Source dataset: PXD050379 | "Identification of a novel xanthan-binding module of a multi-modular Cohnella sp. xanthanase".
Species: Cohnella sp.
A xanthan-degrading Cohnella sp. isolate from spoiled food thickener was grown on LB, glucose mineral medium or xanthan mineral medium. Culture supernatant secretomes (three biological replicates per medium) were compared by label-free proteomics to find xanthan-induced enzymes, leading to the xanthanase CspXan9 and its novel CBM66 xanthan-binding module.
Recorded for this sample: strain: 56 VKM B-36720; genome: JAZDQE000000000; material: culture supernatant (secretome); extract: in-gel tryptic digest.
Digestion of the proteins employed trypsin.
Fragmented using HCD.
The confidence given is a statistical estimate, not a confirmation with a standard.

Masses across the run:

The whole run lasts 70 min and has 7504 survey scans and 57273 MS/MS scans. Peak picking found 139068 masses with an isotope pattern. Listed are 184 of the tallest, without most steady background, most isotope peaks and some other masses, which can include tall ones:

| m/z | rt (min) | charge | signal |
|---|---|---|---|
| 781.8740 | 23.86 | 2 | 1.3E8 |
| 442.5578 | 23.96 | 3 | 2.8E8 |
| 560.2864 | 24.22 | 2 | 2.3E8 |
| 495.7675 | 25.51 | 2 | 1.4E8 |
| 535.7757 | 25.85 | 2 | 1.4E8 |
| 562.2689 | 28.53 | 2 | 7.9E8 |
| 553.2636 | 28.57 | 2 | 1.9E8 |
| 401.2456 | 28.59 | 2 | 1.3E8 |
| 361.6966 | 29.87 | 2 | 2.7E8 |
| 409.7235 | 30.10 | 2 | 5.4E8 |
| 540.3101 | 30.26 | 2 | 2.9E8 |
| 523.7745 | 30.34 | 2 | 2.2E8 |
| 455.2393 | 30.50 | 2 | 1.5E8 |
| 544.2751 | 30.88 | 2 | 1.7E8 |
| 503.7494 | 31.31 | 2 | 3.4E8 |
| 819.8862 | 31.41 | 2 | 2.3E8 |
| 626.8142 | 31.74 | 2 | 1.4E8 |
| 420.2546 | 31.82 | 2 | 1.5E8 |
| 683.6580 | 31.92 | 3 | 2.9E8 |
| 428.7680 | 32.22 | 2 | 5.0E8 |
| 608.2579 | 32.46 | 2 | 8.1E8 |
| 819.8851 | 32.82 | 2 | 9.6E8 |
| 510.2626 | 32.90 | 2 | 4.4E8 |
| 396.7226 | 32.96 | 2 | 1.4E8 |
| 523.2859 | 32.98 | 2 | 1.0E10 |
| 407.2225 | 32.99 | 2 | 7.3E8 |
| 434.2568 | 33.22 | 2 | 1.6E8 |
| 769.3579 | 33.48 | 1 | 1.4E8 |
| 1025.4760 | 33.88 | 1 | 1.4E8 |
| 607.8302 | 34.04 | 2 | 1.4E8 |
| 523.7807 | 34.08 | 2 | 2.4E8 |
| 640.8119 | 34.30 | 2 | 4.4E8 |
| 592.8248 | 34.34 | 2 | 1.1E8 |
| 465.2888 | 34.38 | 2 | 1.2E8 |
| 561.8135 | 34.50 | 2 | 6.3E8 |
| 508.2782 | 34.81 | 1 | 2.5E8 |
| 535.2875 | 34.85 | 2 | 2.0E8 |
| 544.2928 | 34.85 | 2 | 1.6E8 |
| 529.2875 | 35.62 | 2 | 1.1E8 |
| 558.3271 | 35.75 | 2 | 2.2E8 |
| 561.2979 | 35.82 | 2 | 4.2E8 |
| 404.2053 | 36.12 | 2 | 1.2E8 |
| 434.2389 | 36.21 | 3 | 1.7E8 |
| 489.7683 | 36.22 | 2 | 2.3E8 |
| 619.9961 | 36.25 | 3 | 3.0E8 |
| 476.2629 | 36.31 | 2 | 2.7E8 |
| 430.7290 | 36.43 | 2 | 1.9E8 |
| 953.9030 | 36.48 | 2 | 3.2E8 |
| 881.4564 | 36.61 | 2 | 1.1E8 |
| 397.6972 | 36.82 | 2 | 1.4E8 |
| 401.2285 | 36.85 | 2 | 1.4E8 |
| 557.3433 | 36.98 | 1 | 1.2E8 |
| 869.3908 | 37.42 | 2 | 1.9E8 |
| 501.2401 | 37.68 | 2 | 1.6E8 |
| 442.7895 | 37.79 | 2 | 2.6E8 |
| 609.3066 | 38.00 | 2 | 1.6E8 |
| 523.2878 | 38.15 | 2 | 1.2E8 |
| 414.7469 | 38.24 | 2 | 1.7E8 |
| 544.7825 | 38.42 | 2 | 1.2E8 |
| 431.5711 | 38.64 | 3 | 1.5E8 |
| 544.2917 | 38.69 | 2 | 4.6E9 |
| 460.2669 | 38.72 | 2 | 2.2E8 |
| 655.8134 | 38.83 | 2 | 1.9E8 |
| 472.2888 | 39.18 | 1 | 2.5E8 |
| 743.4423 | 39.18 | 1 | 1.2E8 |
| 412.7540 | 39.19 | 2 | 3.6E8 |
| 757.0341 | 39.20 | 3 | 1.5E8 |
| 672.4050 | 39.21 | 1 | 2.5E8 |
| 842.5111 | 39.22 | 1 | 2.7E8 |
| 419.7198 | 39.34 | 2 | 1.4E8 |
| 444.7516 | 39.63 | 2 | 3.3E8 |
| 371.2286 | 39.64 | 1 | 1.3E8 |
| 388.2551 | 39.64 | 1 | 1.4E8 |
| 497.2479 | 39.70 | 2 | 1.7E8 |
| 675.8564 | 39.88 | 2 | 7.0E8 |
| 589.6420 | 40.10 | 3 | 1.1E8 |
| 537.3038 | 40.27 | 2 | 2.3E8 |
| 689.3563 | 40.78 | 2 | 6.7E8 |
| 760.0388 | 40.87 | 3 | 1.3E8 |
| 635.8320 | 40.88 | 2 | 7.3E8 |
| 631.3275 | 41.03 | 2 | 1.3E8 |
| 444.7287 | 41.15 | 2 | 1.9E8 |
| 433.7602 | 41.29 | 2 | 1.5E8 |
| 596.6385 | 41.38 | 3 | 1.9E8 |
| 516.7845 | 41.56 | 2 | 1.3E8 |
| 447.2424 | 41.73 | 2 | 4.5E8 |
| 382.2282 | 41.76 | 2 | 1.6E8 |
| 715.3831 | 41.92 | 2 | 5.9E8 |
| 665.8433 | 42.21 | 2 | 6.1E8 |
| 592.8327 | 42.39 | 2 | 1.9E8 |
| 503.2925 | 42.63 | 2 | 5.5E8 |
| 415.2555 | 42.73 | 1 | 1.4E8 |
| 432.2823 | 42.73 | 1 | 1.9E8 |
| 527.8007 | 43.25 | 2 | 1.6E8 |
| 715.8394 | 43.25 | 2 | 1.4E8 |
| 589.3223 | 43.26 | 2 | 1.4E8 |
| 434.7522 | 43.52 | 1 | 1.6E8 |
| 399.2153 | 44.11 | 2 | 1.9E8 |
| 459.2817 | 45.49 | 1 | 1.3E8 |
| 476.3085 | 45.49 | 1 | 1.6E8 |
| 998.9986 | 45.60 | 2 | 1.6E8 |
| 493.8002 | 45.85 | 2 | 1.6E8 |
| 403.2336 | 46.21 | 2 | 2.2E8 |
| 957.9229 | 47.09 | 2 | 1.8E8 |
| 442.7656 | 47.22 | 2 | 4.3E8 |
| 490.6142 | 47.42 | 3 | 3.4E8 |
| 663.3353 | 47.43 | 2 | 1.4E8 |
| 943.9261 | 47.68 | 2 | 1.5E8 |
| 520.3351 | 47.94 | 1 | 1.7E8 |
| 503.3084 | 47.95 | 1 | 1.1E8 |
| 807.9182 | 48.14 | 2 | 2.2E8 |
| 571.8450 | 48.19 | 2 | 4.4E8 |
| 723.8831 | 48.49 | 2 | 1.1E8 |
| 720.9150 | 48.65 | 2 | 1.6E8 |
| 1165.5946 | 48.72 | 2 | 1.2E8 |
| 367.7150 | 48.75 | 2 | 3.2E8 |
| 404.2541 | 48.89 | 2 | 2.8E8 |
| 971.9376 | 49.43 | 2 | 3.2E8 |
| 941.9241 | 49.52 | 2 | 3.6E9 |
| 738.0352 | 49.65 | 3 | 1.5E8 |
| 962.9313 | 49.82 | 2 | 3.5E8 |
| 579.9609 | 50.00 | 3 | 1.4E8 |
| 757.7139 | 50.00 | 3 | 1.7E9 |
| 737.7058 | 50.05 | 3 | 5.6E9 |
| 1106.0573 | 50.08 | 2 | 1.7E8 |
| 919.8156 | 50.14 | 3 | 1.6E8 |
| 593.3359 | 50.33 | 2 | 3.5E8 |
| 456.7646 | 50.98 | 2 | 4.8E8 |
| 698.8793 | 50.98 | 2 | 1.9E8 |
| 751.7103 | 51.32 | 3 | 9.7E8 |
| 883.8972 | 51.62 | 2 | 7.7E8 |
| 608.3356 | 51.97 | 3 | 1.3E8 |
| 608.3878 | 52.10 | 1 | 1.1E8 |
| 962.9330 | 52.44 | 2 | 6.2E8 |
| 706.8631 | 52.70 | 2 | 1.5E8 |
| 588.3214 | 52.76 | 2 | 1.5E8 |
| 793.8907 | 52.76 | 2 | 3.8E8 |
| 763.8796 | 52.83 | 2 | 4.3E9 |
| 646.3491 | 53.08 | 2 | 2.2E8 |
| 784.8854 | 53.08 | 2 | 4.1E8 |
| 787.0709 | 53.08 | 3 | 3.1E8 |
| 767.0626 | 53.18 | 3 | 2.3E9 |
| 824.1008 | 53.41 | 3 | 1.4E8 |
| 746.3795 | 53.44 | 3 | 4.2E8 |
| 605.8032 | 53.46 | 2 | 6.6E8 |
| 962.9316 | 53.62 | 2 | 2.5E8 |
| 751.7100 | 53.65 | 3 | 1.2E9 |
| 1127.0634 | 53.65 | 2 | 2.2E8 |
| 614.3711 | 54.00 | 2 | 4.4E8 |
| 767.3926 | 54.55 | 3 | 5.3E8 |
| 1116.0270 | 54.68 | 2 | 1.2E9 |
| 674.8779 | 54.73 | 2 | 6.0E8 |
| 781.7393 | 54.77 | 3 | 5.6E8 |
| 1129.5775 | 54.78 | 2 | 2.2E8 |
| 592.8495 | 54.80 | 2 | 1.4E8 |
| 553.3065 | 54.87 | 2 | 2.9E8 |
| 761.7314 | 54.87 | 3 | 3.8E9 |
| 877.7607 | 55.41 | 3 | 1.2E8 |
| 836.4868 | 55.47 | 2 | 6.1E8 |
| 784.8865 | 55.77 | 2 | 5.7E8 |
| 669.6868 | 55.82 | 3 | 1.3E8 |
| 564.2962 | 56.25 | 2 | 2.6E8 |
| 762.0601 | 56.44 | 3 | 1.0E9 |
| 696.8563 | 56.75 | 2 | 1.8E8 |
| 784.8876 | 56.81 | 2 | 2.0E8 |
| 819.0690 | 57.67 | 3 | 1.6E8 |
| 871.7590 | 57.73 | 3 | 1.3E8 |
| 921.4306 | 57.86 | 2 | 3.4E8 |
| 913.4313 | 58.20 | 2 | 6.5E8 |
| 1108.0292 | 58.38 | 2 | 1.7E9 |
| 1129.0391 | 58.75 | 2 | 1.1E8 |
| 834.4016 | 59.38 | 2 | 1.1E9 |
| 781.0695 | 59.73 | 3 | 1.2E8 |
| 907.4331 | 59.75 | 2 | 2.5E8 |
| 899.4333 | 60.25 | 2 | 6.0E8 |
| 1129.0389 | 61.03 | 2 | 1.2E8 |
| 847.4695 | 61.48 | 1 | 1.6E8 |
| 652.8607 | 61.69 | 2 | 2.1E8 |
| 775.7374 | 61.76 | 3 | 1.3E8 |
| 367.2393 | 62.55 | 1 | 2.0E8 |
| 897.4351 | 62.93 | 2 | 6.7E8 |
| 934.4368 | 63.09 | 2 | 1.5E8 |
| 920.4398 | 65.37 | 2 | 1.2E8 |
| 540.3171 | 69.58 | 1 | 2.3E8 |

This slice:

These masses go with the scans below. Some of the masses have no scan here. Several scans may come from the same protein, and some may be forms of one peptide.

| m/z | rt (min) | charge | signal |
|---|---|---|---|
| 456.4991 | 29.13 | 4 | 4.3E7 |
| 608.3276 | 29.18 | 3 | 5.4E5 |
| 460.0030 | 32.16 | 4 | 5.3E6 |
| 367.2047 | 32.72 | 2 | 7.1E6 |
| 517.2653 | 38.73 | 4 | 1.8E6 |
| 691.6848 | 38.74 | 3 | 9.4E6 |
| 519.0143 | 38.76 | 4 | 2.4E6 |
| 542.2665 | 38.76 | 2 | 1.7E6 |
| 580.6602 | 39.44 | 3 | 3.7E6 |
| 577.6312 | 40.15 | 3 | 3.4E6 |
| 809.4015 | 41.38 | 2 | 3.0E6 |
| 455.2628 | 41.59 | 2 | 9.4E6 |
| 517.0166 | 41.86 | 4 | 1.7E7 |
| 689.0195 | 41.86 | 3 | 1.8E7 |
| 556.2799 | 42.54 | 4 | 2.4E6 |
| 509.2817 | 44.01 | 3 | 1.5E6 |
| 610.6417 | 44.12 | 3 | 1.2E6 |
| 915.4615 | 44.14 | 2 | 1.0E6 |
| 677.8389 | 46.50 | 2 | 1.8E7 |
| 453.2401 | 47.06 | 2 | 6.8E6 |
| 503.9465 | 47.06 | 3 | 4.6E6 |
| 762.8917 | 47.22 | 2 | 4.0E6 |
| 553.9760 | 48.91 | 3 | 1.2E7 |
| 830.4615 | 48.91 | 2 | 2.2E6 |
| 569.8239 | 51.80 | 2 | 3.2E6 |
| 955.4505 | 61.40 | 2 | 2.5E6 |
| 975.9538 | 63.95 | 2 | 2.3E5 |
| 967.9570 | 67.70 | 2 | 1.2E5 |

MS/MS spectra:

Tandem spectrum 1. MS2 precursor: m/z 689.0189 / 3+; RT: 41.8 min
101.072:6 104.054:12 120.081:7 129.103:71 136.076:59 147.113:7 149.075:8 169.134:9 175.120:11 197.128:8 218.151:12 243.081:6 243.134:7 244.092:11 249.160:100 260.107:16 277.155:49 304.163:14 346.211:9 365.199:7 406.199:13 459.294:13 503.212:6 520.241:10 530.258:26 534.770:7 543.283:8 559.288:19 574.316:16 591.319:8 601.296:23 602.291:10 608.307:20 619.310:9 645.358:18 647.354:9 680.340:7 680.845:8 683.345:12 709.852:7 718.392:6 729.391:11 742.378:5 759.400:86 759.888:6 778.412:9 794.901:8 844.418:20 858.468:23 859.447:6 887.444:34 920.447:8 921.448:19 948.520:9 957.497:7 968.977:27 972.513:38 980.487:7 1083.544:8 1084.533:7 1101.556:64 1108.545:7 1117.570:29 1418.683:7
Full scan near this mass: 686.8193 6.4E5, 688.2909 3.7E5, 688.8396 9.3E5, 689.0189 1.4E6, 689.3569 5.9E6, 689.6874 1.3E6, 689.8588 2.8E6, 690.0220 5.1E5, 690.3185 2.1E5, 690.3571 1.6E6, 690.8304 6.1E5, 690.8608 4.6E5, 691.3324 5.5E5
Candidate sequences:
  KYGGAAVAFDQIDKAPEER, very high, 99%
Fragment assignments:
  175.120 y1
  304.163 y2
  530.258 y4
  601.296 y5
  729.391 y6
  365.199 y6 2+
  844.418 y7
  957.497 y8
  543.283 y9 2+
  1418.683 y12
  709.852 y12 2+
  794.901 y14 2+
  887.444 y17 2+
  968.977 y18 2+
  647.354 b7
  718.392 b8
  980.487 b10
  1108.545 b11
  534.770 y9-NH3 2+
  759.400 b15-H2O 2+
  759.888 b15-NH3 2+
  683.345 precursor-NH3 3+
  101.072 immonium Q
  120.081 immonium F
  136.076 immonium Y

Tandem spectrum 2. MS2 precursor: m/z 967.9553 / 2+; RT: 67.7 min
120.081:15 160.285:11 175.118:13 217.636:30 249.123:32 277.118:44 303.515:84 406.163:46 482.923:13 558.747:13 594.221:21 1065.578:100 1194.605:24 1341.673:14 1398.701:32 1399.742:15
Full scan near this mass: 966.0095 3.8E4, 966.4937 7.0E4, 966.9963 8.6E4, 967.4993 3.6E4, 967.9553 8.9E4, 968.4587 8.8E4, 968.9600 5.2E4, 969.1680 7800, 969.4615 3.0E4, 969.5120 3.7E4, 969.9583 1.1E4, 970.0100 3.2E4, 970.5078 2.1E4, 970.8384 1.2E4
Candidate sequences:
  (+42.01)-AYEMGFEPFYIADLAR, very low, 35%
  anything else, moderate, 65%
Fragment assignments:
  175.118 y1
  1065.578 y9
  1194.605 y10
  1341.673 y11
  1398.701 y12
  277.118 b2
  406.163 b3
  594.221 b5
  249.123 a2
  120.081 immonium F

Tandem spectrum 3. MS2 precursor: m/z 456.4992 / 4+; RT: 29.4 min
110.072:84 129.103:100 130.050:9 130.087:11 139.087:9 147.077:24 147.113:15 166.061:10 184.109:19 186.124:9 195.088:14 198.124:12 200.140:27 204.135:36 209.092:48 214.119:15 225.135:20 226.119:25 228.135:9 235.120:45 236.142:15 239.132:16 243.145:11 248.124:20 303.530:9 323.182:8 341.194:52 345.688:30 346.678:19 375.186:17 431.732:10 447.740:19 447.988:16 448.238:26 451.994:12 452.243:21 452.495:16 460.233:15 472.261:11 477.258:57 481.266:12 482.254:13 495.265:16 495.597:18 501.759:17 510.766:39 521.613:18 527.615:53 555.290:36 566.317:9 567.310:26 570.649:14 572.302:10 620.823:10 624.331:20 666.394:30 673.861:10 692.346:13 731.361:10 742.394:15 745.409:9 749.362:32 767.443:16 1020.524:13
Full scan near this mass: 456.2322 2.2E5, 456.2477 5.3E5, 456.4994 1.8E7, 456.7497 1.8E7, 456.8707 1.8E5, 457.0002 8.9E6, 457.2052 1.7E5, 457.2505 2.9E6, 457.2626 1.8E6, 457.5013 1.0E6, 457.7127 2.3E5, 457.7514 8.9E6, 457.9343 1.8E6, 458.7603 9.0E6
Candidate sequences:
  NKPHVNIGTIGHVDHGK, very high, 99%
Fragment assignments:
  147.113 y1
  204.135 y2
  341.194 y3
  555.290 y5
  692.346 y6
  346.678 y6 2+
  749.362 y7
  375.186 y7 2+
  431.732 y8 2+
  482.254 y9 2+
  1020.524 y10
  510.766 y10 2+
  567.310 y11 2+
  624.331 y12 2+
  673.861 y13 2+
  742.394 y14 2+
  495.265 y14 3+
  527.615 y15 3+
  243.145 b2
  477.258 b4
  239.132 b4 2+
  345.688 b6 2+
  481.266 b9 2+
  566.317 b11 2+
  129.103 y1-H2O
  130.087 y1-NH3
  186.124 y2-H2O
  323.182 y3-H2O
  731.361 y7-H2O
  501.759 y10-H2O 2+
  225.135 b2-H2O
  226.119 b2-NH3
  460.233 b4-NH3
  472.261 b9-H2O 2+
  451.994 precursor-H2O 4+
  452.243 precursor-NH3 4+
  195.088 internal GH
  200.140 internal NI-CO
  214.119 internal VN
  228.135 internal NI
  235.120 internal PH
  110.072 immonium H
  452.495 precursor-NH3 4+ M+1
  495.597 y14 3+ M+1

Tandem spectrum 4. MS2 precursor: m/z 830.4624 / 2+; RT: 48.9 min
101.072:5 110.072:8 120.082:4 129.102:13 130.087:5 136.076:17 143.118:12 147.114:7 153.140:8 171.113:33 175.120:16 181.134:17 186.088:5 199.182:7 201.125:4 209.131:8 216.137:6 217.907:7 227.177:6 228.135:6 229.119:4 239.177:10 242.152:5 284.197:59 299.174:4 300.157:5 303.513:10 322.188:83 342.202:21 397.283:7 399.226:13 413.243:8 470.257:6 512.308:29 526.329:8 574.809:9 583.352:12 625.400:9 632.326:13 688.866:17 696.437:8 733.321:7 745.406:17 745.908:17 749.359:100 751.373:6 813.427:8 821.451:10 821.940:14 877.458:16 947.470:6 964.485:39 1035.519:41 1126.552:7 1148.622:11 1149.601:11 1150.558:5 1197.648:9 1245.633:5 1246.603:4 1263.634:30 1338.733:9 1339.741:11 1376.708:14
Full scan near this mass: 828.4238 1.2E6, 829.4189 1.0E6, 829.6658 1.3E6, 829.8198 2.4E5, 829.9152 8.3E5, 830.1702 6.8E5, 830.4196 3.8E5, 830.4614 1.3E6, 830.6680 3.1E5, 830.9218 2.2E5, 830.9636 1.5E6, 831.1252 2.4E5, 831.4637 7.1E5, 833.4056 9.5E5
Candidate sequences:
  AVIIDLASKPGGTDFR, very high, 99%
Fragment assignments:
  175.120 y1
  322.188 y2
  749.359 y7
  877.458 y8
  964.485 y9
  1035.519 y10
  1148.622 y11
  574.809 y11 2+
  1263.634 y12
  632.326 y12 2+
  1376.708 y13
  688.866 y13 2+
  745.406 y14 2+
  171.113 b2
  284.197 b3
  397.283 b4
  512.308 b5
  625.400 b6
  696.437 b7
  1338.733 b14
  947.470 y9-NH3
  1245.633 y12-H2O
  1246.603 y12-NH3
  143.118 a2
  821.451 precursor-H2O 2+
  821.940 precursor-NH3 2+
  199.182 internal II-CO
  201.125 internal ID-CO
  216.137 internal SK
  227.177 internal II
  229.119 internal ID
  300.157 internal DLA
  342.202 internal IID
  413.243 internal IDLA
  120.082 immonium F
  745.908 y14 2+ M+1
  1339.741 b14 M+1

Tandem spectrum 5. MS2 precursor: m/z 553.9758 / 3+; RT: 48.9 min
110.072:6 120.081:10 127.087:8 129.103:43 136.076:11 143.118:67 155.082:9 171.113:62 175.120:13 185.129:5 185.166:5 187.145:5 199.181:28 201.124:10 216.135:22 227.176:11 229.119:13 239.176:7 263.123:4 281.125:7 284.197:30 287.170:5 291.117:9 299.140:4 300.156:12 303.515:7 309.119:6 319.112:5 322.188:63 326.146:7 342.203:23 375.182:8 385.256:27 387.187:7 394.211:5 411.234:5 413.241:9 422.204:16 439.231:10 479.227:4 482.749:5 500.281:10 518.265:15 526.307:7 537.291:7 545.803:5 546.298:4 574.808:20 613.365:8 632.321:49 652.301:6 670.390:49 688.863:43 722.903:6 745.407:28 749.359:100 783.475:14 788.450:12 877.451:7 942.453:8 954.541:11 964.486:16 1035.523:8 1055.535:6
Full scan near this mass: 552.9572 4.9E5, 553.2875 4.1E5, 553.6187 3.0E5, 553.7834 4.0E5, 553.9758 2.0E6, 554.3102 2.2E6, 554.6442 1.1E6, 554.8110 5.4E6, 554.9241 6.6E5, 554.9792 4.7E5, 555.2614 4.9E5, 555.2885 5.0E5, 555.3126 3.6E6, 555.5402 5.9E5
The same neutral mass as scan 4, in a different charge state and at about the same time. Recurring here: that scan's y7, y8, y9, y10, y11 2+, y12 2+, y13 2+ and y14 2+.
Candidate sequences:
  AVIIDLASKPGGTDFR, very high, 99%
Fragment assignments:
  175.120 y1
  322.188 y2
  652.301 y6
  749.359 y7
  375.182 y7 2+
  877.451 y8
  439.231 y8 2+
  964.486 y9
  482.749 y9 2+
  1035.523 y10
  518.265 y10 2+
  574.808 y11 2+
  632.321 y12 2+
  688.863 y13 2+
  745.407 y14 2+
  171.113 b2
  284.197 b3
  143.118 a2
  185.129 internal LA
  199.181 internal II-CO
  201.124 internal ID-CO
  216.135 internal SK
  227.176 internal II
  229.119 internal ID
  287.170 internal ASK
  300.156 internal DLA
  342.203 internal IID
  387.187 internal DLAS
  413.241 internal IDLA
  120.081 immonium F
Probable co-eluting peptide: GPGNLGLDPLR (2+), giving b2 155.082, b4 326.146, y3 385.256, y4 500.281, y5 613.365, y6 670.390, y7 783.475, y9 954.541

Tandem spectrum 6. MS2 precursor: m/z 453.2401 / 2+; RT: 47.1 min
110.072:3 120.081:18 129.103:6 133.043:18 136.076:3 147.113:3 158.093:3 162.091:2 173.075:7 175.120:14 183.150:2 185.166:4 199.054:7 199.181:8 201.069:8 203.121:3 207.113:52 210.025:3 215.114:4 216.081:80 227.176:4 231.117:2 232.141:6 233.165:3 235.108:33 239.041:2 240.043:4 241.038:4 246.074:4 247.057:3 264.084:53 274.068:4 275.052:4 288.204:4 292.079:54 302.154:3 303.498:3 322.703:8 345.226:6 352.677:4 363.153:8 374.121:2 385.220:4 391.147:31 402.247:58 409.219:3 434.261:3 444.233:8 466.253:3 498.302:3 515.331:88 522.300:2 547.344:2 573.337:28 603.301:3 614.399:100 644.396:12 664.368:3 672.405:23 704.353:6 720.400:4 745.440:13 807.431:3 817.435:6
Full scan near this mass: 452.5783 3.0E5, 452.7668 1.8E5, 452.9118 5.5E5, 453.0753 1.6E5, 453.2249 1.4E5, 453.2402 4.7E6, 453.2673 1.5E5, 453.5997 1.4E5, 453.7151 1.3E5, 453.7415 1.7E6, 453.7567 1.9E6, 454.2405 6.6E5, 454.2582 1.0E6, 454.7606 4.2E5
Candidate sequences:
  C(+57.02)MVLGLGR, very high, 99%
Fragment assignments:
  175.120 y1
  232.141 y2
  345.226 y3
  402.247 y4
  515.331 y5
  614.399 y6
  745.440 y7
  292.079 b2
  391.147 b3
  158.093 y1-NH3
  215.114 y2-NH3
  385.220 y4-NH3
  498.302 y5-NH3
  274.068 b2-H2O
  133.043 a1
  264.084 a2
  363.153 a3
  444.233 precursor-H2O 2+
  203.121 internal MV-CO
  231.117 internal MV

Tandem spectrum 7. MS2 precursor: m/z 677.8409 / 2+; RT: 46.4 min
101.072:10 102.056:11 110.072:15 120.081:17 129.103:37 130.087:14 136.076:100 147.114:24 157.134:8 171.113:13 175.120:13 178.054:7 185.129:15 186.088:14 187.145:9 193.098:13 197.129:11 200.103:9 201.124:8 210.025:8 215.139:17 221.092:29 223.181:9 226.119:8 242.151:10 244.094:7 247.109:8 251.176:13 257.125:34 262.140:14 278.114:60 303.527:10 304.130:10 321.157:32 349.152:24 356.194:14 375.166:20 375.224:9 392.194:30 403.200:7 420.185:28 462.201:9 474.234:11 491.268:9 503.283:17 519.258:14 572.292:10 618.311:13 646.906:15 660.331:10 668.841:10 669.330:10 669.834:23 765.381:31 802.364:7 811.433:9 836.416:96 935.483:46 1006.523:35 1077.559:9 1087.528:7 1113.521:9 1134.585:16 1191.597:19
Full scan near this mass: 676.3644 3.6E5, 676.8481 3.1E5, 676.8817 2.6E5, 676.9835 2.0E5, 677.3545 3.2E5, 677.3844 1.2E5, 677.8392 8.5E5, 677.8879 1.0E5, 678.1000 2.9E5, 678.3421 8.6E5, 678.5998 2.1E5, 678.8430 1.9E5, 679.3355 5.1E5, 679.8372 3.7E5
Candidate sequences:
  YGGAAVAFDQIDK, very high, 99%
Fragment assignments:
  147.114 y1
  262.140 y2
  375.224 y3
  503.283 y4
  618.311 y5
  765.381 y6
  836.416 y7
  935.483 y8
  1006.523 y9
  1077.559 y10
  1134.585 y11
  1191.597 y12
  221.092 b2
  278.114 b3
  349.152 b4
  420.185 b5
  519.258 b6
  129.103 y1-H2O
  130.087 y1-NH3
  193.098 a2
  321.157 a4
  392.194 a5
  669.330 precursor-NH3 2+
  171.113 internal AV
  186.088 internal GGA
  200.103 internal GAA
  242.151 internal QI
  244.094 internal DQ
  257.125 internal GGAA
  462.201 internal AFDQ
  101.072 immonium Q
  120.081 immonium F
  136.076 immonium Y

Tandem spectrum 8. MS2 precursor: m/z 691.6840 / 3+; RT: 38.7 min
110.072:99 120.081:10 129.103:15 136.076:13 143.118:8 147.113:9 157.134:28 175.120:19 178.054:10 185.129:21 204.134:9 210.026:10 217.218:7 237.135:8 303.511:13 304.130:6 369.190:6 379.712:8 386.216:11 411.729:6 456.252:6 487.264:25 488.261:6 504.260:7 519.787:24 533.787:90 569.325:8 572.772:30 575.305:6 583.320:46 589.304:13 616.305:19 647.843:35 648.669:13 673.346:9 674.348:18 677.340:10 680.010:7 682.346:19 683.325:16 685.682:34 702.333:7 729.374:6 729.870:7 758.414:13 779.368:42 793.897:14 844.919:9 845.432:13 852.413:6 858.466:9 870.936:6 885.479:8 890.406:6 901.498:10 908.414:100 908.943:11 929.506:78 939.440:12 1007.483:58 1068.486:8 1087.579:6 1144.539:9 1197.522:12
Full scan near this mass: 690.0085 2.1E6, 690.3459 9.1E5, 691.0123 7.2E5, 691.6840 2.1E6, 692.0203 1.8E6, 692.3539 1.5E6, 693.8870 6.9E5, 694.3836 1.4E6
Candidate sequences:
  ERGITISTAHVEYETPNR, very high, 99%
Fragment assignments:
  175.120 y1
  386.216 y3
  487.264 y4
  616.305 y5
  779.368 y6
  908.414 y7
  1007.483 y8
  1144.539 y9
  572.772 y9 2+
  702.333 y12 2+
  648.669 y17 3+
  858.466 b8
  929.506 b9
  533.787 b10 2+
  583.320 b11 2+
  647.843 b12 2+
  729.374 b13 2+
  793.897 b14 2+
  369.190 y3-NH3
  890.406 y7-H2O
  685.682 precursor-H2O 3+
  237.135 internal HV
  110.072 immonium H
  136.076 immonium Y
  729.870 b13 2+ M+1
Probable co-eluting peptide: ALEESNYELEGK (2+), giving y1 147.113, b2 185.129, y2 204.134, y5 575.305, y7 852.413, y8 939.440, y9 1068.486, y10 1197.522

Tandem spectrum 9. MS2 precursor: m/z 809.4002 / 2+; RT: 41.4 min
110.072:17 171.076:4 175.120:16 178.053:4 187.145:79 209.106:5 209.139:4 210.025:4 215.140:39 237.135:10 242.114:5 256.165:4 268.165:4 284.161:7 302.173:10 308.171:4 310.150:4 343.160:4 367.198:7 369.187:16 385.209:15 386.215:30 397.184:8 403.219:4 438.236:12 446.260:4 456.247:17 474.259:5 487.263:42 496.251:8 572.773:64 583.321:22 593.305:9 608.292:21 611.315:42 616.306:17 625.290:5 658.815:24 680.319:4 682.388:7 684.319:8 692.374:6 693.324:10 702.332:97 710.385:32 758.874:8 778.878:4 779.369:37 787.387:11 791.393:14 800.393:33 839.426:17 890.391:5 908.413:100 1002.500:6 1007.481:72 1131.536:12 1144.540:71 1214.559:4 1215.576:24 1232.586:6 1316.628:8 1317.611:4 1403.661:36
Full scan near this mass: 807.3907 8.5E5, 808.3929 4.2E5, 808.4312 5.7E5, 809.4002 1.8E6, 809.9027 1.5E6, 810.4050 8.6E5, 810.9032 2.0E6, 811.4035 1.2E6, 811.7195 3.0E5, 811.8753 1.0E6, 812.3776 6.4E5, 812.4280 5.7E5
Compared with scan 8, the neutral mass is about 455.24 Da lighter. Recurring here: that scan's y4, y5, y6, y7, y8, y9, y9 2+ and y12 2+. Moved by the same mass: scan 8's b8 to 403.219 (b4 here), b9 to 474.259 (b5 here).
Candidate sequences:
  TISTAHVEYETPNR, very high, 99%
Fragment assignments:
  175.120 y1
  386.215 y3
  487.263 y4
  616.306 y5
  779.369 y6
  908.413 y7
  1007.481 y8
  1144.540 y9
  572.773 y9 2+
  1215.576 y10
  608.292 y10 2+
  1316.628 y11
  658.815 y11 2+
  1403.661 y12
  702.332 y12 2+
  758.874 y13 2+
  215.140 b2
  302.173 b3
  403.219 b4
  474.259 b5
  611.315 b6
  710.385 b7
  839.426 b8
  1002.500 b9
  1131.536 b10
  1232.586 b11
  369.187 y3-NH3
  693.324 y12-H2O 2+
  284.161 b3-H2O
  385.209 b4-H2O
  456.247 b5-H2O
  593.305 b6-H2O
  692.374 b7-H2O
  187.145 a2
  446.260 a5
  583.321 a6
  682.388 a7
  800.393 precursor-H2O 2+
  209.106 internal AH
  209.139 internal HV-CO
  237.135 internal HV
  308.171 internal AHV
  310.150 internal TAH
  397.184 internal STAH
  110.072 immonium H

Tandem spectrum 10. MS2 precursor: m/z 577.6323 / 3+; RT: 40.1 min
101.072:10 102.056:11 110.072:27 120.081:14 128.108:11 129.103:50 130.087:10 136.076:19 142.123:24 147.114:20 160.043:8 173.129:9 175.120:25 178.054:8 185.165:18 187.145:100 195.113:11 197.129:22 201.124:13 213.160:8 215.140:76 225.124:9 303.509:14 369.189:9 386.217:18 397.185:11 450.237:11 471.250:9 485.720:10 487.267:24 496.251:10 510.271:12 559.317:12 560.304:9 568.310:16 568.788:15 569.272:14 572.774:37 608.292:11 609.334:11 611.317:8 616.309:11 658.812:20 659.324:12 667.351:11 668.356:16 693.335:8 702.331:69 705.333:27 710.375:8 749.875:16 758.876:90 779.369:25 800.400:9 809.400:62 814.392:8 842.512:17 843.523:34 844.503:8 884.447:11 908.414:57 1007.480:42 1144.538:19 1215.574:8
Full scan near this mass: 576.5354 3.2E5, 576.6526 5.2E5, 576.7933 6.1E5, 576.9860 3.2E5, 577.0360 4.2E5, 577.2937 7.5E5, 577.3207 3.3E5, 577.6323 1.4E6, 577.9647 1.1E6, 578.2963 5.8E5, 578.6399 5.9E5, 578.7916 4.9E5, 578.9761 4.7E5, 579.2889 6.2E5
Against scan 9, this peptide measures about 113.09 Da heavier. Shared peaks include that scan's y8, y9, y9 2+, y10, y10 2+, y11 2+, y12 2+ and y13 2+.
Candidate sequences:
  ITISTAHVEYETPNR, very high, 99%
Fragment assignments:
  175.120 y1
  386.217 y3
  487.267 y4
  616.309 y5
  779.369 y6
  908.414 y7
  1007.480 y8
  1144.538 y9
  572.774 y9 2+
  1215.574 y10
  608.292 y10 2+
  658.812 y11 2+
  702.331 y12 2+
  758.876 y13 2+
  809.400 y14 2+
  215.140 b2
  369.189 y3-NH3
  693.335 y12-H2O 2+
  749.875 y13-H2O 2+
  800.400 y14-H2O 2+
  197.129 b2-H2O
  187.145 a2
  173.129 internal IS-CO
  201.124 internal IS
  397.185 internal STAH
  102.056 immonium E
  110.072 immonium H
  136.076 immonium Y

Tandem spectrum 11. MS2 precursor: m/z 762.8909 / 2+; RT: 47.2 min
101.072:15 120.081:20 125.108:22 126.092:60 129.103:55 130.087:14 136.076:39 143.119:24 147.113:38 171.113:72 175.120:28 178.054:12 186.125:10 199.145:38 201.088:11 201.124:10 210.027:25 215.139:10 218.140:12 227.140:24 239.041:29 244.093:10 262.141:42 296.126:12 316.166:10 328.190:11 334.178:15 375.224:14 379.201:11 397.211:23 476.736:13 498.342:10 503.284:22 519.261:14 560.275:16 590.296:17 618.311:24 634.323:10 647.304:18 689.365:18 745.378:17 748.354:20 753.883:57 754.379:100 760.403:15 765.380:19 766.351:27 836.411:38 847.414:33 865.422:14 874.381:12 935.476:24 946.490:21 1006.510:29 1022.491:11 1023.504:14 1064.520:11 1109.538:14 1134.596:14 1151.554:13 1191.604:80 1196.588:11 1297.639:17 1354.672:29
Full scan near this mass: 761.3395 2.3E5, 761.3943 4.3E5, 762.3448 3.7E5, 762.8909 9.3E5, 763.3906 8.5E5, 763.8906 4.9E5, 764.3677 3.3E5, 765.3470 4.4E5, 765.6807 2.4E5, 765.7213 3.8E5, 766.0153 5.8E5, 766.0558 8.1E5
Compared with scan 7, the neutral mass is about 170.10 Da heavier. Recurring here: that scan's y3, y4, y5, y6, y7, y8, y11 and y12. Shifted by that mass: that scan's b4 to 519.261 (b5 here), b5 to 590.296 (b6 here), b6 to 689.365 (b7 here).
Candidate sequences:
  (+42.01)-KYGGAAVAFDQIDK, high, 90%
Fragment assignments:
  147.113 y1
  262.141 y2
  375.224 y3
  503.284 y4
  618.311 y5
  765.380 y6
  836.411 y7
  935.476 y8
  1134.596 y11
  1191.604 y12
  1354.672 y13
  171.113 b1
  334.178 b2
  519.261 b5
  590.296 b6
  689.365 b7
  760.403 b8
  1022.491 b10
  129.103 y1-H2O
  130.087 y1-NH3
  748.354 y6-NH3
  316.166 b2-H2O
  143.119 a1
  753.883 precursor-H2O 2+
  754.379 precursor-NH3 2+
  244.093 internal DQ
  101.072 immonium Q
  120.081 immonium F
  136.076 immonium Y

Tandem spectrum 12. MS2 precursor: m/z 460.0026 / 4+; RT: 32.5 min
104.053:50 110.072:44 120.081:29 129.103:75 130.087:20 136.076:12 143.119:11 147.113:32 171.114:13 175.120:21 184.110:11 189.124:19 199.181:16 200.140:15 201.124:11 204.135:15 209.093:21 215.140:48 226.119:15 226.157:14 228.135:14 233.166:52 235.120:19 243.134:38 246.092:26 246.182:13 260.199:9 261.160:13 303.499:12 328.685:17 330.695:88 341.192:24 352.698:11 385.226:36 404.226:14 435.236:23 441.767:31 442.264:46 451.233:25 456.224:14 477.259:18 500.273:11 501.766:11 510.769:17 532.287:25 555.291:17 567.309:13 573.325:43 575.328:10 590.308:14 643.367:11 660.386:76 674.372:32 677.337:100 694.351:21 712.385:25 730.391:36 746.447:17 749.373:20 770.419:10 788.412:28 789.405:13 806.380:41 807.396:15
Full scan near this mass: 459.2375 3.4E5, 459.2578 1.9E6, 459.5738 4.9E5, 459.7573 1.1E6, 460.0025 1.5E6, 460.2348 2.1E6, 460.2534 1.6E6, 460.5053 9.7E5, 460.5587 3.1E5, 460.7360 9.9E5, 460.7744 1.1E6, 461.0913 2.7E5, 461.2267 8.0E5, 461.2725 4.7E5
Candidate sequences: no peptide assigned

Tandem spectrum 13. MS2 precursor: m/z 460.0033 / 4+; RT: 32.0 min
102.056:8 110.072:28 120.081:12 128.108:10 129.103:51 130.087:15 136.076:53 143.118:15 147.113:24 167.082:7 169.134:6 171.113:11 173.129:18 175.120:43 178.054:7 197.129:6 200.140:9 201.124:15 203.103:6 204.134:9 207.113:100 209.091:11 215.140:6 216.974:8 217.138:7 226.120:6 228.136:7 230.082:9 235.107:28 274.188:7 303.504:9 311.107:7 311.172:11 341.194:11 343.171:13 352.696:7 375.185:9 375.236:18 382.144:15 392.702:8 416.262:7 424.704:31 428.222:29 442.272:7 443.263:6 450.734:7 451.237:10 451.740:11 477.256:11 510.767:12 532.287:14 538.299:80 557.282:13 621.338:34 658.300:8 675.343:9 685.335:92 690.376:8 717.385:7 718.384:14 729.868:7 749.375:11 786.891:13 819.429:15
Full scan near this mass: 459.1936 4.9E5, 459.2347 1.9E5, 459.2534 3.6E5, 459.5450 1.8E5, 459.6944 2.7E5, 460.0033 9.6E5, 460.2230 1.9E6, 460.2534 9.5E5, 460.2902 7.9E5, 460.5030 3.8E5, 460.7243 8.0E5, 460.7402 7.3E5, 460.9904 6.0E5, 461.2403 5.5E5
Candidate sequences: no reliable match

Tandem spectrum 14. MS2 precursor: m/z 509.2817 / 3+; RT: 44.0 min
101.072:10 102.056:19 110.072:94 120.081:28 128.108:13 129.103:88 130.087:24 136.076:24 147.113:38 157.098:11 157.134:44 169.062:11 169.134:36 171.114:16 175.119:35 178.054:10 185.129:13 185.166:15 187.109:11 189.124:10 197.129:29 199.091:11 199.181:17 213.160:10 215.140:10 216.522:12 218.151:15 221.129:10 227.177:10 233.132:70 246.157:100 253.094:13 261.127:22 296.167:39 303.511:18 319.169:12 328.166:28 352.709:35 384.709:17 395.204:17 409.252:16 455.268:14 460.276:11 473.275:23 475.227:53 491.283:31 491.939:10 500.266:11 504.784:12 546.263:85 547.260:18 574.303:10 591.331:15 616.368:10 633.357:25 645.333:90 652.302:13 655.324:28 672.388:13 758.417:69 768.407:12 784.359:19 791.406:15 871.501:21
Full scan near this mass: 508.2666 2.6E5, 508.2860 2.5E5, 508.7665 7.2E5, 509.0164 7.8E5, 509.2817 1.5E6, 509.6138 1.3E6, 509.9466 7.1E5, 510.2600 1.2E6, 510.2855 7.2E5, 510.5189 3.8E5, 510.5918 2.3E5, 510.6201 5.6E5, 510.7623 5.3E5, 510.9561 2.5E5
Candidate sequences:
  M(+15.99)LTGVHIIVAGGDAR, high, 90%
Fragment assignments:
  175.119 y1
  246.157 y2
  475.227 y5
  546.263 y6
  645.333 y7
  758.417 y8
  871.501 y9
  504.784 y10 2+
  633.357 y13 2+
  261.127 b2
  655.324 b6
  328.166 b6 2+
  768.407 b7
  384.709 b7 2+
  197.129 b2-CH4SO
  591.331 b6-CH4SO
  233.132 a2
  129.103 internal GV-CO
  157.098 internal GV
  171.114 internal VA
  185.166 internal IV-CO
  199.181 internal II-CO
  213.160 internal IV
  215.140 internal LT
  227.177 internal II
  395.204 internal TGVH
  110.072 immonium H

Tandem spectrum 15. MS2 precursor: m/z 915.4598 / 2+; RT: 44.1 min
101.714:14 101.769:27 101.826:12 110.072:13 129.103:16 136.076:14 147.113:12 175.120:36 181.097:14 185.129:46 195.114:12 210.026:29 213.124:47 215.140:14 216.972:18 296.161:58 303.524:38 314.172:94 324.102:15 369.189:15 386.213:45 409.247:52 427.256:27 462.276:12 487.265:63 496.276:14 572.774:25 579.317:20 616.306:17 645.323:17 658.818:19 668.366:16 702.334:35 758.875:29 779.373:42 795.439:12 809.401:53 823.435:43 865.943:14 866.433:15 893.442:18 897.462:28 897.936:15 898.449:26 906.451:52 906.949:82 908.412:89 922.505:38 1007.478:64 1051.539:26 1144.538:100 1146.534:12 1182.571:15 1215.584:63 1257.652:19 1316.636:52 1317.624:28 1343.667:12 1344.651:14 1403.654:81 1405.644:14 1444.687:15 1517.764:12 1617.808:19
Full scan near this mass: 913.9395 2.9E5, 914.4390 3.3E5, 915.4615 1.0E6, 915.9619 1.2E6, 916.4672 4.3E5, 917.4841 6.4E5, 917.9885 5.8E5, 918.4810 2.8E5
Relative to scan 10, the neutral mass is about 99.03 Da heavier. The peaks in common include that scan's y8, y9, y9 2+, y10, y11 2+, y12 2+, y13 2+ and y14 2+. Moved by the same mass: scan 10's b2 to 314.172 (b3 here).
Candidate sequences:
  (+42.01)-GITISTAHVEYETPNR, high, 85%
  anything else, very low, 15%
Fragment assignments:
  175.120 y1
  386.213 y3
  487.265 y4
  616.306 y5
  779.373 y6
  908.412 y7
  1007.478 y8
  1144.538 y9
  572.774 y9 2+
  1215.584 y10
  1316.636 y11
  658.818 y11 2+
  1403.654 y12
  702.334 y12 2+
  758.875 y13 2+
  1617.808 y14
  809.401 y14 2+
  865.943 y15 2+
  213.124 b2
  314.172 b3
  427.256 b4
  823.435 b8
  922.505 b9
  1051.539 b10
  1343.667 b12
  1444.687 b13
  369.189 y3-NH3
  195.114 b2-H2O
  296.161 b3-H2O
  409.247 b4-H2O
  496.276 b5-H2O
  668.366 b7-H2O
  185.129 a2
  795.439 a8
  906.451 precursor-H2O 2+
  906.949 precursor-NH3 2+
  215.140 internal IT
  110.072 immonium H
  136.076 immonium Y

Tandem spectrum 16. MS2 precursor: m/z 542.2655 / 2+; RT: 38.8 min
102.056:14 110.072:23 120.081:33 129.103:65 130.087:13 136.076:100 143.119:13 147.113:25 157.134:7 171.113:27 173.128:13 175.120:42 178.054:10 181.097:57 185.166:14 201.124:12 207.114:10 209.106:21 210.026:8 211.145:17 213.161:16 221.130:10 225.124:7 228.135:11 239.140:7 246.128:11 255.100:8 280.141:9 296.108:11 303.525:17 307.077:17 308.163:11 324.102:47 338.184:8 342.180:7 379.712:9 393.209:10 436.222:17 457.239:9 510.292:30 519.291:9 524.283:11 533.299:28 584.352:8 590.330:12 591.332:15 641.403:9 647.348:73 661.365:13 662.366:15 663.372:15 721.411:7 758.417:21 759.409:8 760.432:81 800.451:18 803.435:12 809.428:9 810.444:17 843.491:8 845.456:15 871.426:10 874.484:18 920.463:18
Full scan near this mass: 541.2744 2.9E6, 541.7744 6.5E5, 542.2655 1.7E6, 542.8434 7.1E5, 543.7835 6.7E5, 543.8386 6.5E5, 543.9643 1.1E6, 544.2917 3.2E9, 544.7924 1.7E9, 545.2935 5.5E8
Candidate sequences:
  YC(+57.02)INSASLR, high, 85%
  anything else, very low, 15%
Fragment assignments:
  175.120 y1
  647.348 y6
  760.432 y7
  920.463 y8
  324.102 b2
  296.108 a2
  136.076 immonium Y

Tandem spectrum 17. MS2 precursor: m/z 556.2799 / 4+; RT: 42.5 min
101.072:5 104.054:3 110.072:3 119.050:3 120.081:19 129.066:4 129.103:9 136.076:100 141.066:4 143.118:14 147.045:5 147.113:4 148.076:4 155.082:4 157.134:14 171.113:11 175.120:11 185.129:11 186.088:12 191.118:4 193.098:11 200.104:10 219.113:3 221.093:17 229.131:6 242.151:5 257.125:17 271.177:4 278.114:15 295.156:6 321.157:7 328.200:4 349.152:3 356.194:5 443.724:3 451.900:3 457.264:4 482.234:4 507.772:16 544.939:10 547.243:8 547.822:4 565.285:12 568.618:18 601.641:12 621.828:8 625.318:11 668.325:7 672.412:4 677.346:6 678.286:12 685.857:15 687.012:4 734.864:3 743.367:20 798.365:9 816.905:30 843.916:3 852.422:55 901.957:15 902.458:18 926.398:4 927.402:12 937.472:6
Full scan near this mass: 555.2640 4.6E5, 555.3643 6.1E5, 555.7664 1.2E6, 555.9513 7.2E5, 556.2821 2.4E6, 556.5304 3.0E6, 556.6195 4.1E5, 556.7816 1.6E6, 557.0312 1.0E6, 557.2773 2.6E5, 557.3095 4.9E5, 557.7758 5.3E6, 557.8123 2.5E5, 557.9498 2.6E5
Against scan 7, this peptide measures about 867.42 Da heavier. Shared peaks include scan 7's b2, b3 and b4.
Candidate sequences:
  YGGAAVAFDQIDKAPEERER, very high, 99%
Fragment assignments:
  175.120 y1
  295.156 y4 2+
  443.724 y7 2+
  507.772 y8 2+
  565.285 y9 2+
  621.828 y10 2+
  685.857 y11 2+
  743.367 y12 2+
  816.905 y13 2+
  544.939 y13 3+
  852.422 y14 2+
  568.618 y14 3+
  901.957 y15 2+
  601.641 y15 3+
  937.472 y16 2+
  625.318 y16 3+
  687.012 y19 3+
  221.093 b2
  278.114 b3
  349.152 b4
  677.346 y11-NH3 2+
  734.864 y12-NH3 2+
  843.916 y14-NH3 2+
  193.098 a2
  321.157 a4
  129.066 internal GA
  143.118 internal AV-CO
  171.113 internal AV
  186.088 internal GGA
  191.118 internal AF-CO
  200.104 internal GAA
  219.113 internal AF
  242.151 internal QI
  257.125 internal GGAA
  101.072 immonium Q
  120.081 immonium F
  136.076 immonium Y
  902.458 y15 2+ M+1

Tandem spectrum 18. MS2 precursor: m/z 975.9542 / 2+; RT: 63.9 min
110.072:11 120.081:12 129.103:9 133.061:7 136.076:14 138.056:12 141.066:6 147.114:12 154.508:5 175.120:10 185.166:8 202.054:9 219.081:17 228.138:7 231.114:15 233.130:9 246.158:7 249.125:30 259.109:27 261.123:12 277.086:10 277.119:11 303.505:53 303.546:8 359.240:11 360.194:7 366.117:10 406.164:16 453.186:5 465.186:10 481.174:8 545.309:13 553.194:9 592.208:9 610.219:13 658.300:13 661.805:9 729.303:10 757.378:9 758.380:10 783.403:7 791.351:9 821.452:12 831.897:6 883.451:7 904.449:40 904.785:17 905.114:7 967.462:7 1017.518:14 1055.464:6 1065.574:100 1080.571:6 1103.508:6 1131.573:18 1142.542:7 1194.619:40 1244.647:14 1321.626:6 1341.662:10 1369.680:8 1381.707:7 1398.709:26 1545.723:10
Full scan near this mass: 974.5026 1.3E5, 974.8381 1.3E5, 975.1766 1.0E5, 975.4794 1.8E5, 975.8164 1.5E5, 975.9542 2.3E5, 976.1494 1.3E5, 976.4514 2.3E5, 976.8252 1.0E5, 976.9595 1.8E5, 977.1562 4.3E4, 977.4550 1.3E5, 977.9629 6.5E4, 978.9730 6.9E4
Candidate sequences:
  (+42.01)-AYEM(+15.99)GFEPFYIADLAR, high, 85%
  anything else, very low, 15%
Fragment assignments:
  175.120 y1
  246.158 y2
  359.240 y3
  545.309 y5
  821.452 y7
  1065.574 y9
  1194.619 y10
  1398.709 y12
  1545.723 y13
  277.119 b2
  406.164 b3
  553.194 b4
  610.219 b5
  259.109 b2-H2O
  592.208 b5-H2O
  249.125 a2
  277.086 internal EM(+15.99)
  481.174 internal EM(+15.99)GF
  120.081 immonium F
  136.076 immonium Y

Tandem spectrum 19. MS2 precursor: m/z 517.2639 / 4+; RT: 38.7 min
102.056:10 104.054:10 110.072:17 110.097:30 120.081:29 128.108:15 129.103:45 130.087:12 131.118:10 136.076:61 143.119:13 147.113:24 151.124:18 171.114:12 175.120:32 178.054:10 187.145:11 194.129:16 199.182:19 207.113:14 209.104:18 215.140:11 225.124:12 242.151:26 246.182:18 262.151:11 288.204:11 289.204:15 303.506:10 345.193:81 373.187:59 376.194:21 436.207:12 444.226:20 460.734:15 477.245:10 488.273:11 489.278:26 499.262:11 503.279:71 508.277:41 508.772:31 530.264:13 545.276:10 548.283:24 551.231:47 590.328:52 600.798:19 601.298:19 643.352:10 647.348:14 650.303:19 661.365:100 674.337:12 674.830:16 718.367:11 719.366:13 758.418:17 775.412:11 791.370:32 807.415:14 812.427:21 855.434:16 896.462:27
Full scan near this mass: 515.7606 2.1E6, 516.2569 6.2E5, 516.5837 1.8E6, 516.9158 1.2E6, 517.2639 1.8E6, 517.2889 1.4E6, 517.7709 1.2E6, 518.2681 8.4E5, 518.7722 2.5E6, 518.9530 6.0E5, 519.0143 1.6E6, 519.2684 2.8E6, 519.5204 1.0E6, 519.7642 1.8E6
Candidate sequences:
  KYGGAAVAFDQIDKAPEER picked at isotope +1, moderate, 80%
  anything else, very low, 20%
Fragment assignments:
  175.120 y1
  530.264 y4
  601.298 y5
  600.798 y10 2+
  674.337 y11 2+
  444.226 y17 4+
  477.245 b5
  548.283 b6
  647.348 b7
  102.056 immonium E
  120.081 immonium F
  136.076 immonium Y

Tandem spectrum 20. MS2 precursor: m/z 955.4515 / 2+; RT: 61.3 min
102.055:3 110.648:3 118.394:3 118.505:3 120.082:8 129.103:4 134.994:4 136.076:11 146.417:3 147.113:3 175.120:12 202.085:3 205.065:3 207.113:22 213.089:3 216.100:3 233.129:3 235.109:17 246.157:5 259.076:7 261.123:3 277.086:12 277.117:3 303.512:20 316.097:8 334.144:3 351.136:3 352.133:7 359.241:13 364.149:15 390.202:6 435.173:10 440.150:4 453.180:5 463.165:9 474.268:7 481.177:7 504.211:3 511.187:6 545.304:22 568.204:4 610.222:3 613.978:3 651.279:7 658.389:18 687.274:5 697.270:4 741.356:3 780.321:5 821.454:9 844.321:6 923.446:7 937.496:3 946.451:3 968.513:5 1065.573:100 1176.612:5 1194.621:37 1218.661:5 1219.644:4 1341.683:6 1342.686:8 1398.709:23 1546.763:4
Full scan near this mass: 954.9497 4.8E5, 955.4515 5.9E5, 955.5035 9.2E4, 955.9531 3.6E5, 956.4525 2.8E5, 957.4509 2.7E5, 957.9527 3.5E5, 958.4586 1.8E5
Candidate sequences:
  AYEM(+15.99)GFEPFYIADLAR picked at isotope +1, very high, 99%
Fragment assignments:
  175.120 y1
  246.157 y2
  359.241 y3
  474.268 y4
  545.304 y5
  658.389 y6
  821.454 y7
  968.513 y8
  1065.573 y9
  1194.621 y10
  1341.683 y11
  1398.709 y12
  235.109 b2
  364.149 b3
  511.187 b4
  568.204 b5
  844.321 b7
  1176.612 y10-H2O
  504.211 b5-CH4SO
  651.279 b6-CH4SO
  697.270 b6-H2O
  780.321 b7-CH4SO
  207.113 a2
  205.065 internal M(+15.99)G
  259.076 internal EM(+15.99)-H2O
  277.086 internal EM(+15.99)
  277.117 internal FE
  352.133 internal M(+15.99)GF
  440.150 internal YEM(+15.99)
  481.177 internal EM(+15.99)GF
  102.055 immonium E
  120.082 immonium F
  136.076 immonium Y
  1342.686 y11 M+1

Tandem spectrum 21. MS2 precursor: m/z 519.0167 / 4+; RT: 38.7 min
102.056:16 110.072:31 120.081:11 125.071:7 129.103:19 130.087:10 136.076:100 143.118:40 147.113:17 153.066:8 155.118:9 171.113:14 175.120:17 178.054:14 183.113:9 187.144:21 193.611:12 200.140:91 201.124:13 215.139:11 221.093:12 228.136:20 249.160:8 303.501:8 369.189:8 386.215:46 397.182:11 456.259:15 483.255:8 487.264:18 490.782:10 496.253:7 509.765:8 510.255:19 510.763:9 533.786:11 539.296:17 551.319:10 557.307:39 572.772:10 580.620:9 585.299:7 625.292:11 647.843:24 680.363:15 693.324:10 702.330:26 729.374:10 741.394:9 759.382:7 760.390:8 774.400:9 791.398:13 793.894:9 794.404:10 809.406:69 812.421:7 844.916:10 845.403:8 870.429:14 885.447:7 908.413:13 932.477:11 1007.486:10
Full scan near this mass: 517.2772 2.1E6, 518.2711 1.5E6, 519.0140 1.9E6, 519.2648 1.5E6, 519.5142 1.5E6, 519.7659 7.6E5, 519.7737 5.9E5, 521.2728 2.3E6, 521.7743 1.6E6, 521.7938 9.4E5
Same neutral mass as scan 8, at another charge and at about the same time. Recurring here: scan 8's b14 2+, y1, y3, y4, y7, y8, y9 2+ and y12 2+.
Candidate sequences:
  ERGITISTAHVEYETPNR, very high, 99%
Fragment assignments:
  175.120 y1
  386.215 y3
  193.611 y3 2+
  487.264 y4
  908.413 y7
  1007.486 y8
  572.772 y9 2+
  702.330 y12 2+
  809.406 y14 2+
  456.259 b4
  557.307 b5
  533.786 b10 2+
  647.843 b12 2+
  729.374 b13 2+
  793.894 b14 2+
  369.189 y3-NH3
  693.324 y12-H2O 2+
  885.447 y16-H2O 2+
  539.296 b5-H2O
  102.056 a1
  143.118 internal GI-CO
  171.113 internal GI
  183.113 internal IS-H2O
  187.144 internal IT-CO
  201.124 internal IS
  215.139 internal IT
  397.182 internal STAH
  110.072 immonium H
  136.076 immonium Y

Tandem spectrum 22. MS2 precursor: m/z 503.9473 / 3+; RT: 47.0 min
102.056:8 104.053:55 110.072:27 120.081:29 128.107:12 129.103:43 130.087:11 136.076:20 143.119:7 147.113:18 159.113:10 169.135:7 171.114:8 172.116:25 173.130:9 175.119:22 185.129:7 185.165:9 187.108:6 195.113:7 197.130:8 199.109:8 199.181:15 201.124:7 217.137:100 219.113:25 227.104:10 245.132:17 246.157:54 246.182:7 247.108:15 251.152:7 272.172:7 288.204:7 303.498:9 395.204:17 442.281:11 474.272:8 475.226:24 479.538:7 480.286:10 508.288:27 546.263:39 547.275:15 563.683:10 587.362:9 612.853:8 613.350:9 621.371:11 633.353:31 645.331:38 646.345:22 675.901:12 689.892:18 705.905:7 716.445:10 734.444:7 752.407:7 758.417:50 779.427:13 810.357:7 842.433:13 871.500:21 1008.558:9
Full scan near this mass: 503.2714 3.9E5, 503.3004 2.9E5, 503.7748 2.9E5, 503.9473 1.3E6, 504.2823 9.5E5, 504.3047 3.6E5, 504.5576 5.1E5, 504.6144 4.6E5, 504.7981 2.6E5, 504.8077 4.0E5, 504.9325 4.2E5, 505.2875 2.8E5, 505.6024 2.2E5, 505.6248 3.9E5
Against scan 14, this peptide measures about 16.00 Da lighter. Recurring here: scan 14's y1, y2, y5, y6, y7, y8, y9 and y13 2+. Shifted by that mass: that scan's b7 to 752.407.
Candidate sequences:
  MLTGVHIIVAGGDAR, very high, 99%
Fragment assignments:
  175.119 y1
  246.157 y2
  475.226 y5
  546.263 y6
  645.331 y7
  758.417 y8
  871.500 y9
  1008.558 y10
  633.353 y13 2+
  689.892 y14 2+
  245.132 b2
  752.407 b7
  217.137 a2
  143.119 internal VA-CO
  171.114 internal VA
  251.152 internal HI
  395.204 internal TGVH
  104.053 immonium M
  110.072 immonium H

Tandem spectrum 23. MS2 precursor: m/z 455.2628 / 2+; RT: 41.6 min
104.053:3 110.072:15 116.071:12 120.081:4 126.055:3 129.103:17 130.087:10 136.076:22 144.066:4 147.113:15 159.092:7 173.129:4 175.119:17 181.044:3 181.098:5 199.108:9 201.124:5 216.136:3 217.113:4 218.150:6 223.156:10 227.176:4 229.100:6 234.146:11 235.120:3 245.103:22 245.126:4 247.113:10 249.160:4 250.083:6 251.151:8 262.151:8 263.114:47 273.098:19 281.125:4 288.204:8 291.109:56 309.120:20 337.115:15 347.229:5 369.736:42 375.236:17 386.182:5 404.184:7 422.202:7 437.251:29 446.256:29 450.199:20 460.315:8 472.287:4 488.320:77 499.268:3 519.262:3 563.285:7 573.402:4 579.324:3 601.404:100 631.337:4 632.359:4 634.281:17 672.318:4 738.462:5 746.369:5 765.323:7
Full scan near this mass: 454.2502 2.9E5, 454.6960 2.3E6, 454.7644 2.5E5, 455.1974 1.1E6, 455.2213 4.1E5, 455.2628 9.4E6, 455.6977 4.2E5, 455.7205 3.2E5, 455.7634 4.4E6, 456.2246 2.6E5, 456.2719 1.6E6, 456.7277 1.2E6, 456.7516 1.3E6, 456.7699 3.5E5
Candidate sequences:
  (+42.01)-EHILLSR, high, 90%
Fragment assignments:
  175.119 y1
  262.151 y2
  375.236 y3
  488.320 y4
  601.404 y5
  738.462 y6
  369.736 y6 2+
  309.120 b2
  422.202 b3
  245.126 y2-NH3
  291.109 b2-H2O
  144.066 a1
  281.125 a2
  446.256 precursor-H2O 2+
  173.129 internal LS-CO
  201.124 internal LS
  223.156 internal HI-CO
  227.176 internal IL
  251.151 internal HI
  110.072 immonium H

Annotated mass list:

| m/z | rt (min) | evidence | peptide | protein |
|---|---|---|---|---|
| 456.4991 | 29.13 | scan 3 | NKPHVNIGTIGHVDHGK | tuf |
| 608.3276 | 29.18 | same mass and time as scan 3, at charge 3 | NKPHVNIGTIGHVDHGK | tuf |
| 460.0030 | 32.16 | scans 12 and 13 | unassigned | - |
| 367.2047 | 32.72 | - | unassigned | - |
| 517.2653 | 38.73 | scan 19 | KYGGAAVAFDQIDKAPEER picked at isotope +1 (uncertain) | tuf, if the peptide is right |
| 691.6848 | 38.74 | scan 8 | ERGITISTAHVEYETPNR | tuf |
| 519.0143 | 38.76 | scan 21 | ERGITISTAHVEYETPNR | tuf |
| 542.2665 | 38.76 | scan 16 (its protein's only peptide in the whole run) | YC(+57.02)INSASLR | msrB (rests on one peptide) |
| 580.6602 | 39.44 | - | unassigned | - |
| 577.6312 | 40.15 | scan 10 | ITISTAHVEYETPNR | tuf |
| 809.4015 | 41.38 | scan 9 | TISTAHVEYETPNR | tuf |
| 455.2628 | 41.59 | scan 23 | (+42.01)-EHILLSR | a variant or close relative of tuf |
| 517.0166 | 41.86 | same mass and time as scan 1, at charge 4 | KYGGAAVAFDQIDKAPEER | tuf |
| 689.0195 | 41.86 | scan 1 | KYGGAAVAFDQIDKAPEER | tuf |
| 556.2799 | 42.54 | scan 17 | YGGAAVAFDQIDKAPEERER | tuf |
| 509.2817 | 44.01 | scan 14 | M(+15.99)LTGVHIIVAGGDAR | dpsA |
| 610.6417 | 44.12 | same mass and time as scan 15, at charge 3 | (+42.01)-GITISTAHVEYETPNR | tuf |
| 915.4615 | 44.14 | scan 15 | (+42.01)-GITISTAHVEYETPNR | tuf |
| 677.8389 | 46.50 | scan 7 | YGGAAVAFDQIDK | tuf |
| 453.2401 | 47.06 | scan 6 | C(+57.02)MVLGLGR | dpsA |
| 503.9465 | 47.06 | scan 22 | MLTGVHIIVAGGDAR | dpsA |
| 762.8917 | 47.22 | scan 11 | (+42.01)-KYGGAAVAFDQIDK | tuf |
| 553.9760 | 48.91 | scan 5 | AVIIDLASKPGGTDFR | dpsA |
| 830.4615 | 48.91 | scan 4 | AVIIDLASKPGGTDFR | dpsA |
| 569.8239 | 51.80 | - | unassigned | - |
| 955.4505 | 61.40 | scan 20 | AYEM(+15.99)GFEPFYIADLAR picked at isotope +1 | dpsA |
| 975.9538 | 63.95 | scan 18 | (+42.01)-AYEM(+15.99)GFEPFYIADLAR | dpsA |
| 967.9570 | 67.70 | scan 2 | (+42.01)-AYEMGFEPFYIADLAR (only a guess) | dpsA, if the peptide is right |

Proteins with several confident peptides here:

- Scans 1, 3, 7, 8, 9, 10, 11, 15, 17, 21 and 23: 10 peptides of Elongation factor Tu (tuf, A0ABT6T976, Cohnella hashimotonis) or of its close relatives. Scan 19 may belong here too.
- Scans 4, 5, 6, 14, 18, 20 and 22: 4 peptides of Dipicolinate synthase subunit DpsA (dpsA, A0ABT6TH50, Cohnella hashimotonis). These scans cover residues 1-15, 157-164, 193-208 and 237-252 of its 298 residues. Scan 2 may belong here too.